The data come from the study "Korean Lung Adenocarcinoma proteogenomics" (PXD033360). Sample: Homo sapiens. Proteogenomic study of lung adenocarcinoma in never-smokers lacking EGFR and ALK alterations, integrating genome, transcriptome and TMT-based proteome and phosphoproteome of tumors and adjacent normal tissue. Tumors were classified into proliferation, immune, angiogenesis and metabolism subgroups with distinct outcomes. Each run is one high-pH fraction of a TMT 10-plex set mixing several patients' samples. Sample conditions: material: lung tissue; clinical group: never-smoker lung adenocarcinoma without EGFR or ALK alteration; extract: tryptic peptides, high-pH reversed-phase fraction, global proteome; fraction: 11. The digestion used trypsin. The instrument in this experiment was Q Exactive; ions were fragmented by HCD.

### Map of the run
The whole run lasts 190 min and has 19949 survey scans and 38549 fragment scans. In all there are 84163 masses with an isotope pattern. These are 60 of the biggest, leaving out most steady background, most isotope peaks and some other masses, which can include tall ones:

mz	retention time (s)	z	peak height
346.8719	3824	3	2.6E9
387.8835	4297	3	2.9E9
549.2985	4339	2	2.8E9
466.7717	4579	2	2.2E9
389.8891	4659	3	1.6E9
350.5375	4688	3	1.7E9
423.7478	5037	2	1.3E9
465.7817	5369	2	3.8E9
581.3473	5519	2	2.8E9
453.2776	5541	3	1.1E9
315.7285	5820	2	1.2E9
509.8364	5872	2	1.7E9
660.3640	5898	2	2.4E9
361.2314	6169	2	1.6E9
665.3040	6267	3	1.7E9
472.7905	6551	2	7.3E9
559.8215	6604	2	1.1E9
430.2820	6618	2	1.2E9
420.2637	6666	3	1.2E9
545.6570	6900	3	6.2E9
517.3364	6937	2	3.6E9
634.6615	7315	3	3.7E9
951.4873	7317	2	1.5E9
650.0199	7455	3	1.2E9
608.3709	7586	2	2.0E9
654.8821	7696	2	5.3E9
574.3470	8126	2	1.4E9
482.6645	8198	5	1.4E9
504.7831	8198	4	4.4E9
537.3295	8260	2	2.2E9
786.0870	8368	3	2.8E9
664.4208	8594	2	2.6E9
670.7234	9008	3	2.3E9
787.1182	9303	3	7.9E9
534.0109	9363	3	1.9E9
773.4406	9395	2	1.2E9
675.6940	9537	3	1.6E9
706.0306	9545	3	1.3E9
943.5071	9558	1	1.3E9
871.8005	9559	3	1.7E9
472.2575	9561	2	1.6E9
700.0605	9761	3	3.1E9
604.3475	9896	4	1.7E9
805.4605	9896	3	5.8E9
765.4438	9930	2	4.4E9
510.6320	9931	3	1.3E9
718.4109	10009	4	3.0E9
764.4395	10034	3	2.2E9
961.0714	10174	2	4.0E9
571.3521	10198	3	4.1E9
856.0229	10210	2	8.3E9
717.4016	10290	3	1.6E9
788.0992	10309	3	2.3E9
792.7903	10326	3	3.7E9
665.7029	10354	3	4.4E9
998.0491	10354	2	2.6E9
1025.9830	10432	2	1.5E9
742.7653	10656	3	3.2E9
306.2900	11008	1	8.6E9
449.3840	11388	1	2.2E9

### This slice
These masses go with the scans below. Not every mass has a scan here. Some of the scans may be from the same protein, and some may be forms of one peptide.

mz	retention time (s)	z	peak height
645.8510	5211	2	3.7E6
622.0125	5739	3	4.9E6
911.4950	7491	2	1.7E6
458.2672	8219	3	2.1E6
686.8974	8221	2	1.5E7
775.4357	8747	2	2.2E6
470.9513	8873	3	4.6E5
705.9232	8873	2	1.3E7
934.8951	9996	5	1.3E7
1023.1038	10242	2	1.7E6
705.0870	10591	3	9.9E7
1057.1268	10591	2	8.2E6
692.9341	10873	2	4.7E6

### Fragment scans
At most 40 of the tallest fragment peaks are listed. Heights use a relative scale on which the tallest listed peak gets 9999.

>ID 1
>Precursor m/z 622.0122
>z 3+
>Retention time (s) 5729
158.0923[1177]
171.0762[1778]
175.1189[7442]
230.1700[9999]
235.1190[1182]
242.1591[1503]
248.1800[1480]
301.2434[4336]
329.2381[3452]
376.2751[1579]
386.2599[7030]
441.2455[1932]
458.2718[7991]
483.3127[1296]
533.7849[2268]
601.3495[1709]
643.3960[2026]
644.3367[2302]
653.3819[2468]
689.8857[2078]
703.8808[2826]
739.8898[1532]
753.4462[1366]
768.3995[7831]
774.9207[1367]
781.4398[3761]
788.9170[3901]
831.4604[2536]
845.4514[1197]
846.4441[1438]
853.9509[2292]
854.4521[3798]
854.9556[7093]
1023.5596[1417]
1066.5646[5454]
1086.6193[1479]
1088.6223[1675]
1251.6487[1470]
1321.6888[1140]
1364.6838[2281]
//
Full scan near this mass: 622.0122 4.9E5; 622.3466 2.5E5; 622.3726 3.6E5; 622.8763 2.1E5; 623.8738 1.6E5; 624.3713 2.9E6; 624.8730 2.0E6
Putative peptide: (tmt)-VGPP(ox)GQP(ox)GLRGEP(ox)GIR
P(correct): 0.75
From: Collagen alpha-2(VIII) chain (COL8A2, P25067), if the peptide is right
Assignments:
- 230.1700: intact tag
- 458.2718: y(4)
- 768.3995: y(15)++
- 175.1189: y(1)
- 386.2599: b(2)
- 1066.5646: y(10)-NH3
- 301.2434: a(1)
- 788.9170: b(14)++
- 781.4398: b(6)
- 329.2381: b(1)
- 703.8808: b(12)++
- 653.3819: b(5)
- 644.3367: y(6)
- 1364.6838: y(13)-NH3
- 533.7849: y(10)-NH3++
- 441.2455: y(4)-NH3
- 171.0762: internal P(ox)G
- 739.8898: y(14)++
- 1251.6487: y(12)-NH3
- 753.4462: a(6)
- 483.3127: b(3)
- 845.4514: b(15)++
- 158.0923: y(1)-NH3

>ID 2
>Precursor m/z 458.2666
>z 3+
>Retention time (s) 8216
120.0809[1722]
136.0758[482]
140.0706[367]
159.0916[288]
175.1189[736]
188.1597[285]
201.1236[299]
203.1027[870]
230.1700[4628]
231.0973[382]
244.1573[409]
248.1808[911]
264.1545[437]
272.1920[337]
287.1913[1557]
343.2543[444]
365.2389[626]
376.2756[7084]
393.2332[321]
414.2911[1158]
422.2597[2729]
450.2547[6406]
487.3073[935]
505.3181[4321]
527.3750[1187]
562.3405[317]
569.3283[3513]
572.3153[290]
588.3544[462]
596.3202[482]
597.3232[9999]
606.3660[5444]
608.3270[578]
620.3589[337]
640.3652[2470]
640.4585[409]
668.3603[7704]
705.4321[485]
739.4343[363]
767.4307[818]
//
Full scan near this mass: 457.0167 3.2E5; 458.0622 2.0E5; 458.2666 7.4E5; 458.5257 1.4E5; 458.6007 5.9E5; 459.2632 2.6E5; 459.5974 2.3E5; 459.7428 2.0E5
Putative peptide: (tmt)-GYFAVTEK(tmt)
P(correct): 0.99
From: Protein flightless-1 homolog (FLII, Q13045)
Assignments:
- 597.3232: b(3)
- 668.3603: b(4)
- 376.2756: y(1)
- 450.2547: b(2)
- 606.3660: y(3)
- 230.1700: intact tag
- 505.3181: y(2)
- 569.3283: a(3)
- 422.2597: a(2)
- 640.3652: a(4)
- 120.0809: imm. F
- 287.1913: b(1)
- 487.3073: y(2)-H2O
- 203.1027: internal TE-CO
- 767.4307: b(5)
- 705.4321: y(4)
- 136.0758: imm. Y
- 588.3544: y(3)-H2O
- 244.1573: y(2)-H2O++
- 231.0973: internal TE
- 739.4343: a(5)
- 201.1236: internal VT

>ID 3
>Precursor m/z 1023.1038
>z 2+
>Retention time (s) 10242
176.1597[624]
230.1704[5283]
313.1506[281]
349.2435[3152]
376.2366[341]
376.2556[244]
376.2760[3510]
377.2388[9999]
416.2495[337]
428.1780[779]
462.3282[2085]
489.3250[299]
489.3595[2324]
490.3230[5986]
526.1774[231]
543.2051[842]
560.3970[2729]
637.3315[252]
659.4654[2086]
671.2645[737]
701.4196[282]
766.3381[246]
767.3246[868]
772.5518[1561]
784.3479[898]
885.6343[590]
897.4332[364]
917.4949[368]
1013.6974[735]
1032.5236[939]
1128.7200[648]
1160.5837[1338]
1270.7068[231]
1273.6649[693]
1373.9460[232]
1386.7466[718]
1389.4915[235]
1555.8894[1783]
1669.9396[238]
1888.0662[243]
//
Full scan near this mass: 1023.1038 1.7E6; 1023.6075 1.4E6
Putative peptide: (tmt)-FIPNTDDQIIVALK(tmt)
P(correct): 0.99
From: Soluble calcium-activated nucleotidase 1 (CANT1, Q8WVQ1)
Assignments:
- 377.2388: b(1)
- 490.3230: b(2)
- 230.1704: intact tag
- 376.2760: y(1)
- 349.2435: a(1)
- 560.3970: y(3)
- 489.3595: y(2)
- 659.4654: y(4)
- 462.3282: a(2)
- 1555.8894: y(12)
- 772.5518: y(5)
- 1160.5837: b(8)
- 1032.5236: b(7)
- 543.2051: internal PNTDD
- 428.1780: internal PNTD
- 671.2645: internal PNTDDQ
- 1013.6974: y(7)
- 1386.7466: b(10)
- 1273.6649: b(9)
- 1128.7200: y(8)
- 885.6343: y(6)
- 917.4949: b(6)
- 701.4196: b(4)
- 313.1506: internal PNT
- 1669.9396: b(13)

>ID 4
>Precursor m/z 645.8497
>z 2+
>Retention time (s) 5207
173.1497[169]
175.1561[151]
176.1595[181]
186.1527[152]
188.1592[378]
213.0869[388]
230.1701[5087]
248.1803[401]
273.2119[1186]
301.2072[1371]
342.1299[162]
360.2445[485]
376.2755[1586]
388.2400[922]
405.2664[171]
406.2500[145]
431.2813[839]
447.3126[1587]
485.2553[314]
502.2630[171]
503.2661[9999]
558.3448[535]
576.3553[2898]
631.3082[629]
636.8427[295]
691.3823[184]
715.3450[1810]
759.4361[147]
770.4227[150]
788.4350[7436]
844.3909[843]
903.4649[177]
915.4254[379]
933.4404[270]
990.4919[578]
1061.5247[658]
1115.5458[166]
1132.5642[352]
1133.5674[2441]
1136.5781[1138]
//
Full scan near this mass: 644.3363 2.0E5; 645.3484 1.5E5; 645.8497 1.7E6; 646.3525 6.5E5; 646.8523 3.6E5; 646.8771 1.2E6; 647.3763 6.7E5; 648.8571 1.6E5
Putative peptide: (tmt)-ASDPDEAK(tmt)
P(correct): 0.99
From: Protein flightless-1 homolog (FLII, Q13045)
Assignments:
- 503.2661: b(3)
- 788.4350: y(5)
- 230.1701: intact tag
- 576.3553: y(3)
- 715.3450: b(5)
- 447.3126: y(2)
- 376.2755: y(1)
- 301.2072: b(1)
- 273.2119: a(1)
- 388.2400: b(2)
- 844.3909: b(6)
- 990.4919: y(7)
- 558.3448: y(3)-H2O
- 360.2445: a(2)
- 213.0869: internal DP
- 915.4254: b(7)
- 485.2553: b(3)-H2O
- 636.8427: parent-H2O++
- 691.3823: y(4)
- 903.4649: y(6)
- 342.1299: internal PDE
- 770.4227: y(5)-H2O

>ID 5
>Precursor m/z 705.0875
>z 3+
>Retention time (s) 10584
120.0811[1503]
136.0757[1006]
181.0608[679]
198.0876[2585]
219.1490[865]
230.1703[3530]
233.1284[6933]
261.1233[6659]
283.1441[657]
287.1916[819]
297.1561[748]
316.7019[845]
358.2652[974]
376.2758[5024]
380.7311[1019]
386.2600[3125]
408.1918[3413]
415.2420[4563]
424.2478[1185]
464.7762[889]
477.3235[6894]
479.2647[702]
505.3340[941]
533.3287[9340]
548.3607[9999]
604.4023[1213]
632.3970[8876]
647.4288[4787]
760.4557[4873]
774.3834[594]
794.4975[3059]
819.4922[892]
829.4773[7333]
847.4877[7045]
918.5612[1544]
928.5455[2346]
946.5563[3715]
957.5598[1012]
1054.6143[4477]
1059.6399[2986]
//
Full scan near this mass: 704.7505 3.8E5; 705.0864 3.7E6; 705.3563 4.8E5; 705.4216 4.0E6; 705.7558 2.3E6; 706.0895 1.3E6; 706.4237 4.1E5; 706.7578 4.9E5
Putative peptide: (tmt)-GVFVQSVLPYFVATK(tmt)
P(correct): 0.99
From: Very-long-chain 3-oxoacyl-CoA reductase (HSD17B12, Q53GQ0)
Assignments:
- 548.3607: y(3)
- 533.3287: b(3)
- 632.3970: b(4)
- 829.4773: b(6)-H2O
- 847.4877: b(6)
- 233.1284: internal PY-CO
- 477.3235: y(2)
- 261.1233: internal PY
- 376.2758: y(1)
- 760.4557: b(5)
- 647.4288: y(4)
- 1054.6143: y(7)
- 946.5563: b(7)
- 230.1703: intact tag
- 408.1918: internal PYF
- 386.2600: b(2)
- 794.4975: y(5)
- 1059.6399: b(8)
- 928.5455: b(7)-H2O
- 918.5612: a(7)
- 120.0811: imm. F
- 604.4023: a(4)
- 957.5598: y(6)
- 136.0757: imm. Y
- 358.2652: a(2)
- 505.3340: a(3)
- 819.4922: a(6)
- 287.1916: b(1)

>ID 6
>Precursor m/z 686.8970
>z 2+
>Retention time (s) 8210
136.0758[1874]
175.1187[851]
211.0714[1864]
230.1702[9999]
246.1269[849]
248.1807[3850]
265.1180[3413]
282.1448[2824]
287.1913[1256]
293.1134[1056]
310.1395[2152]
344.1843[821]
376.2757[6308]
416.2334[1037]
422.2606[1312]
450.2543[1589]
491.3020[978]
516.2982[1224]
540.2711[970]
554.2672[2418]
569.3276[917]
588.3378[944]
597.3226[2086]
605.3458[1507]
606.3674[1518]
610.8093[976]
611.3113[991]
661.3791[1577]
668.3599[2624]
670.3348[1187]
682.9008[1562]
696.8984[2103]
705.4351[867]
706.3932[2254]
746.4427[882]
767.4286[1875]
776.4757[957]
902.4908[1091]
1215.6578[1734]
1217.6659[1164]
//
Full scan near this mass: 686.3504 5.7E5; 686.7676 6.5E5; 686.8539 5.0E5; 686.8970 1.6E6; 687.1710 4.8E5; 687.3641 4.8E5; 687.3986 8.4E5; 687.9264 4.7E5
The same neutral mass as scan 2, at another charge and at about the same time. Recurring here: scan 2's b(1), b(2), b(3), b(4), b(5), y(1), y(3) and y(4).
Putative peptide: (tmt)-GYFAVTEK(tmt)
P(correct): 0.99
From: Protein flightless-1 homolog (FLII, Q13045)
Assignments:
- 230.1702: intact tag
- 376.2757: y(1)
- 668.3599: b(4)
- 597.3226: b(3)
- 767.4286: b(5)
- 136.0758: imm. Y
- 450.2543: b(2)
- 606.3674: y(3)
- 422.2606: a(2)
- 287.1913: b(1)
- 776.4757: y(5)
- 569.3276: a(3)
- 705.4351: y(4)

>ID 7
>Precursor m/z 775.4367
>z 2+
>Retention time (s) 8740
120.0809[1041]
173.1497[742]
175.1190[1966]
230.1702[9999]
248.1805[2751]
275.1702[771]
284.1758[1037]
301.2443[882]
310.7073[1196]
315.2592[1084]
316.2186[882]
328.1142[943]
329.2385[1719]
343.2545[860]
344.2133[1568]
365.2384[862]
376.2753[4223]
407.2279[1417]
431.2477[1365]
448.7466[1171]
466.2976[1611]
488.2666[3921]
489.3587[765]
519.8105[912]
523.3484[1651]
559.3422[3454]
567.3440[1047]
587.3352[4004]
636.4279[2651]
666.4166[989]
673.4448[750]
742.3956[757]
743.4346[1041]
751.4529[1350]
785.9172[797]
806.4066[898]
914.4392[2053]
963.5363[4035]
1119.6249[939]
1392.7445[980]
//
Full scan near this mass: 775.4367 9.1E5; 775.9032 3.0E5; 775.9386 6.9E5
Putative peptide: (tmt)-NSGVPDDIFK(tmt)
P(correct): 0.99
From: Protein flightless-1 homolog (FLII, Q13045)
Assignments:
- 230.1702: intact tag
- 376.2753: y(1)
- 963.5363: y(6)
- 587.3352: b(4)
- 488.2666: b(3)
- 559.3422: a(4)
- 636.4279: y(3)
- 914.4392: b(7)
- 523.3484: y(2)
- 344.2133: b(1)
- 431.2477: b(2)
- 751.4529: y(4)
- 120.0809: imm. F
- 328.1142: internal PDD
- 1119.6249: y(8)
- 316.2186: a(1)

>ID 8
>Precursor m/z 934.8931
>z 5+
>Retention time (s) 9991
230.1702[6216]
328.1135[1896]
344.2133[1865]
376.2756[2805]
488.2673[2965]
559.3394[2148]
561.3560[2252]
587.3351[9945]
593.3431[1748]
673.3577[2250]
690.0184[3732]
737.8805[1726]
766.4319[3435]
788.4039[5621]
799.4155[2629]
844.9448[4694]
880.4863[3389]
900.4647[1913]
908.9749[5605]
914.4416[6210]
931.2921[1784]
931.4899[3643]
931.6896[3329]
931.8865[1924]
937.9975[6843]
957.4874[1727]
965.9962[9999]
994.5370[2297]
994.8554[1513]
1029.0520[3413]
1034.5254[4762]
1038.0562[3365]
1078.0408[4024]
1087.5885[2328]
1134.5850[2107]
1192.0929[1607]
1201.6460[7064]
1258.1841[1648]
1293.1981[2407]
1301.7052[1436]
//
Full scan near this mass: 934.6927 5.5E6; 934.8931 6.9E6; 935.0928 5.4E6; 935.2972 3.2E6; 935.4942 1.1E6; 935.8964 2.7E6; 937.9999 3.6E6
Putative peptide: (tmt)-NSGVPDDIFK(tmt)LDDLSVLDLSHNQLTEC(cam)PRELENAK(tmt) isolated at M+1
P(correct): 0.99
From: Protein flightless-1 homolog (FLII, Q13045)
Assignments:
- 965.9962: y(14)++
- 587.3351: b(4)
- 1201.6460: b(18)++
- 937.9975: b(13)++
- 230.1702: intact tag
- 914.4416: b(7)
- 788.4039: y(11)++
- 908.9749: y(13)++
- 1034.5254: y(15)++
- 844.9448: y(12)++
- 1078.0408: y(16)++
- 690.0184: y(15)+++
- 931.4899: parent-NH3^5 M+1
- 766.4319: b(10)++
- 1029.0520: b(15)-H2O++
- 880.4863: b(12)++
- 1038.0562: b(15)++
- 931.6896: parent-NH3^5 M+2
- 488.2673: b(3)
- 376.2756: y(1)
- 799.4155: b(6)
- 1293.1981: b(20)-NH3++
- 1087.5885: b(16)++
- 994.5370: b(14)++
- 561.3560: y(3)
- 673.3577: y(9)++
- 559.3394: a(4)
- 1134.5850: y(17)++
- 931.8865: parent-NH3^5 M+3
- 900.4647: y(13)-NH3++
- 328.1135: internal PDD
- 344.2133: b(1)
- 931.2921: parent-NH3^5
- 593.3431: y(8)++
- 957.4874: y(14)-NH3++
- 737.8805: y(10)++
- 1258.1841: b(19)++
- 1192.0929: y(18)++
- 1301.7052: b(20)++

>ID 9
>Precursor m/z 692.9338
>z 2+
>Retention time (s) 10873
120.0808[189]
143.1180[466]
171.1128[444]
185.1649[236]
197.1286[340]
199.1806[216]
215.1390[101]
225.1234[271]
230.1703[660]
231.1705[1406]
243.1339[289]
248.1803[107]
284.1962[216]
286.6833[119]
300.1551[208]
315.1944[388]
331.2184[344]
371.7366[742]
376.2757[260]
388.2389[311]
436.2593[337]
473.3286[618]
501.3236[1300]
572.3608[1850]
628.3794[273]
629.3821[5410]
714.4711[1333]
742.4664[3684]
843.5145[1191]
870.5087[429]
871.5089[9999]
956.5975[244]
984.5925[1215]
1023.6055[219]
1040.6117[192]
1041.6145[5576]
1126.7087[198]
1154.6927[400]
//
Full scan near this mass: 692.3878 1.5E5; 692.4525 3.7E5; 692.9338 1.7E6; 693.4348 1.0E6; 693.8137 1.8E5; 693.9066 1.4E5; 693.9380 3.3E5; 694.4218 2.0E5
Putative peptide: (tmt)-TGLAGLEIGILV
P(correct): 0.99
From: Very-long-chain 3-oxoacyl-CoA reductase (HSD17B12, Q53GQ0)
Assignments:
- 871.5089: b(7)
- 1041.6145: b(9)
- 629.3821: b(5)
- 742.4664: b(6)
- 572.3608: b(4)
- 231.1705: y(2)
- 714.4711: a(6)
- 501.3236: b(3)
- 984.5925: b(8)
- 843.5145: a(7)
- 230.1703: intact tag
- 473.3286: a(3)
- 143.1180: internal GL-CO
- 171.1128: internal GL
- 1154.6927: b(10)
- 331.2184: b(1)
- 388.2389: b(2)
- 243.1339: internal LE
- 225.1234: internal LE-H2O
- 956.5975: a(8)
- 1023.6055: b(9)-H2O
- 284.1962: internal IGI
- 300.1551: internal GLE
- 1126.7087: a(10)
- 215.1390: internal LE-CO

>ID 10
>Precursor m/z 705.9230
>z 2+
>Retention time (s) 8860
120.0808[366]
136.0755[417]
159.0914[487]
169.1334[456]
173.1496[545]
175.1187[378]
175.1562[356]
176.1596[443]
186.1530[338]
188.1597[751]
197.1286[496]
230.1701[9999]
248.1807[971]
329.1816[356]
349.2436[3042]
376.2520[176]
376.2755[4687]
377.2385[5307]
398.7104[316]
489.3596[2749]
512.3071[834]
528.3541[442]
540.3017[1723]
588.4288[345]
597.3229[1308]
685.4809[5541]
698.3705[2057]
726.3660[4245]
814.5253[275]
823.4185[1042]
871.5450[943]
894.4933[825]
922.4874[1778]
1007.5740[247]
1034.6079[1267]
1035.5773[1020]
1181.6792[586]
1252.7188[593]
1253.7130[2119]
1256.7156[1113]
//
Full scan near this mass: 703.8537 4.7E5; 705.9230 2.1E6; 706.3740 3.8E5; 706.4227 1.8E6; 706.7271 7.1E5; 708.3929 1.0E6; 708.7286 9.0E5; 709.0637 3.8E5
Putative peptide: (tmt)-FYGEPVIK(tmt)
P(correct): 0.99
From: Saccharopine dehydrogenase-like oxidoreductase (SCCPDH, Q8NBX0)
Assignments:
- 230.1701: intact tag
- 685.4809: y(4)
- 377.2385: b(1)
- 376.2755: y(1)
- 726.3660: b(4)
- 349.2436: a(1)
- 489.3596: y(2)
- 698.3705: a(4)
- 922.4874: b(6)
- 540.3017: b(2)
- 597.3229: b(3)
- 1034.6079: y(7)
- 823.4185: b(5)
- 1035.5773: b(7)
- 871.5450: y(6)
- 512.3071: a(2)
- 894.4933: a(6)
- 197.1286: internal PV
- 169.1334: internal PV-CO
- 136.0755: imm. Y
- 120.0808: imm. F
- 588.4288: y(3)
- 814.5253: y(5)
- 1007.5740: a(7)

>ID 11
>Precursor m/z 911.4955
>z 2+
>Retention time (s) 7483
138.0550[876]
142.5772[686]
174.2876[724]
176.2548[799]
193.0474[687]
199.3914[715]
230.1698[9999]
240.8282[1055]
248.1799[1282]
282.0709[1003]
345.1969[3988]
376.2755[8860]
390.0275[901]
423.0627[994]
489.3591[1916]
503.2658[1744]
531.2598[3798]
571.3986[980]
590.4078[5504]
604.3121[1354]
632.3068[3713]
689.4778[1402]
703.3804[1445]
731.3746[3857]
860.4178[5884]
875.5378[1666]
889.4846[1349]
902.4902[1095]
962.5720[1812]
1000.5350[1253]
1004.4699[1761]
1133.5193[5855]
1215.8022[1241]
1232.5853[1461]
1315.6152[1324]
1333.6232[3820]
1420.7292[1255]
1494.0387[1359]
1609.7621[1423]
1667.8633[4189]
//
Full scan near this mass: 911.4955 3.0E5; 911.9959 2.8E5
Putative peptide: (tmt)-DGETVESGEVTIK(tmt)
P(correct): 0.99
From: Sulfite oxidase, mitochondrial (SUOX, P51687)
Assignments:
- 230.1698: intact tag
- 376.2755: y(1)
- 860.4178: b(6)
- 1133.5193: b(9)
- 590.4078: y(3)
- 345.1969: b(1)
- 731.3746: b(5)
- 1333.6232: b(11)
- 531.2598: b(3)
- 632.3068: b(4)
- 489.3591: y(2)
- 962.5720: y(7)
- 1004.4699: b(8)
- 503.2658: a(3)
- 875.5378: y(6)
- 1232.5853: b(10)
- 703.3804: a(5)
- 689.4778: y(4)
- 604.3121: a(4)
- 1315.6152: b(11)-H2O
- 902.4902: parent-H2O++

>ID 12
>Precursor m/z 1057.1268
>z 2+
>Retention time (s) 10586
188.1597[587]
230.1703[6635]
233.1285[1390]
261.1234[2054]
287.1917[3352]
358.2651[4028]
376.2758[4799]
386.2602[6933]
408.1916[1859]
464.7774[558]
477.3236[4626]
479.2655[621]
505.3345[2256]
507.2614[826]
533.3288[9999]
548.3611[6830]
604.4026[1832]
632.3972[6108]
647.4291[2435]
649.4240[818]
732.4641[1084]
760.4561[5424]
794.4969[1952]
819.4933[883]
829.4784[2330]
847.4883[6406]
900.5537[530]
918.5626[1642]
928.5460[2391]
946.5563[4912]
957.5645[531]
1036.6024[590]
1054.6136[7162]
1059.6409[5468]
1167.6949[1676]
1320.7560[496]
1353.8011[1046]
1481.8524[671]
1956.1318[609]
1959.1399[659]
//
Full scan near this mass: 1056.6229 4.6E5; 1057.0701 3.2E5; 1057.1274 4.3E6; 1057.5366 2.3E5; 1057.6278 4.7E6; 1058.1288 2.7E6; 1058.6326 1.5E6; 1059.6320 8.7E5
Same neutral mass as scan 5, at another charge and at about the same time. The peaks in common include scan 5's b(8), y(1), y(2), y(3), y(4), y(5), y(6) and y(7).
Putative peptide: (tmt)-GVFVQSVLPYFVATK(tmt)
P(correct): 0.99
From: Very-long-chain 3-oxoacyl-CoA reductase (HSD17B12, Q53GQ0)
Assignments:
- 533.3288: b(3)
- 1054.6136: y(7)
- 386.2602: b(2)
- 548.3611: y(3)
- 230.1703: intact tag
- 847.4883: b(6)
- 632.3972: b(4)
- 1059.6409: b(8)
- 760.4561: b(5)
- 946.5563: b(7)
- 376.2758: y(1)
- 477.3236: y(2)
- 358.2651: a(2)
- 287.1917: b(1)
- 647.4291: y(4)
- 928.5460: b(7)-H2O
- 829.4784: b(6)-H2O
- 505.3345: a(3)
- 261.1234: internal PY
- 794.4969: y(5)
- 408.1916: internal PYF
- 604.4026: a(4)
- 1167.6949: y(8)
- 918.5626: a(7)
- 233.1285: internal PY-CO
- 732.4641: a(5)
- 1353.8011: y(10)
- 819.4933: a(6)
- 507.2614: internal PYFV
- 1481.8524: y(11)
- 1036.6024: y(7)-H2O
- 957.5645: y(6)

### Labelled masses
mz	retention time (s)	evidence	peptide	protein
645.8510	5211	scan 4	(tmt)-ASDPDEAK(tmt)	FLII
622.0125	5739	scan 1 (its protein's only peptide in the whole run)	(tmt)-VGPP(ox)GQP(ox)GLRGEP(ox)GIR (uncertain)	COL8A2, if the peptide is right (rests on one peptide)
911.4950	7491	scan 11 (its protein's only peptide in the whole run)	(tmt)-DGETVESGEVTIK(tmt)	SUOX (rests on one peptide)
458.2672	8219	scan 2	(tmt)-GYFAVTEK(tmt)	FLII
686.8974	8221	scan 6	(tmt)-GYFAVTEK(tmt)	FLII
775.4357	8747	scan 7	(tmt)-NSGVPDDIFK(tmt)	FLII
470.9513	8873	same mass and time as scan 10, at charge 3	(tmt)-FYGEPVIK(tmt)	SCCPDH
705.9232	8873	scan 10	(tmt)-FYGEPVIK(tmt)	SCCPDH
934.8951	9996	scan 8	(tmt)-NSGVPDDIFK(tmt)LDDLSVLDLSHNQLTEC(cam)PRELENAK(tmt) isolated at M+1	FLII
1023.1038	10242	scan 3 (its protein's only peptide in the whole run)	(tmt)-FIPNTDDQIIVALK(tmt)	CANT1 (rests on one peptide)
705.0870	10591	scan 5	(tmt)-GVFVQSVLPYFVATK(tmt)	HSD17B12
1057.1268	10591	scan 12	(tmt)-GVFVQSVLPYFVATK(tmt)	HSD17B12
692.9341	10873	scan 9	(tmt)-TGLAGLEIGILV	HSD17B12

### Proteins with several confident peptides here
- Scans 2, 4, 6, 7 and 8: 4 peptides of Protein flightless-1 homolog (FLII, Q13045). These scans cover residues 93-127, 1108-1115 and 1174-1181 of its 1269 residues.
- Scans 5, 9 and 12: 2 peptides of Very-long-chain 3-oxoacyl-CoA reductase (HSD17B12, Q53GQ0). These scans cover residues 120-131 and 224-238 of its 312 residues.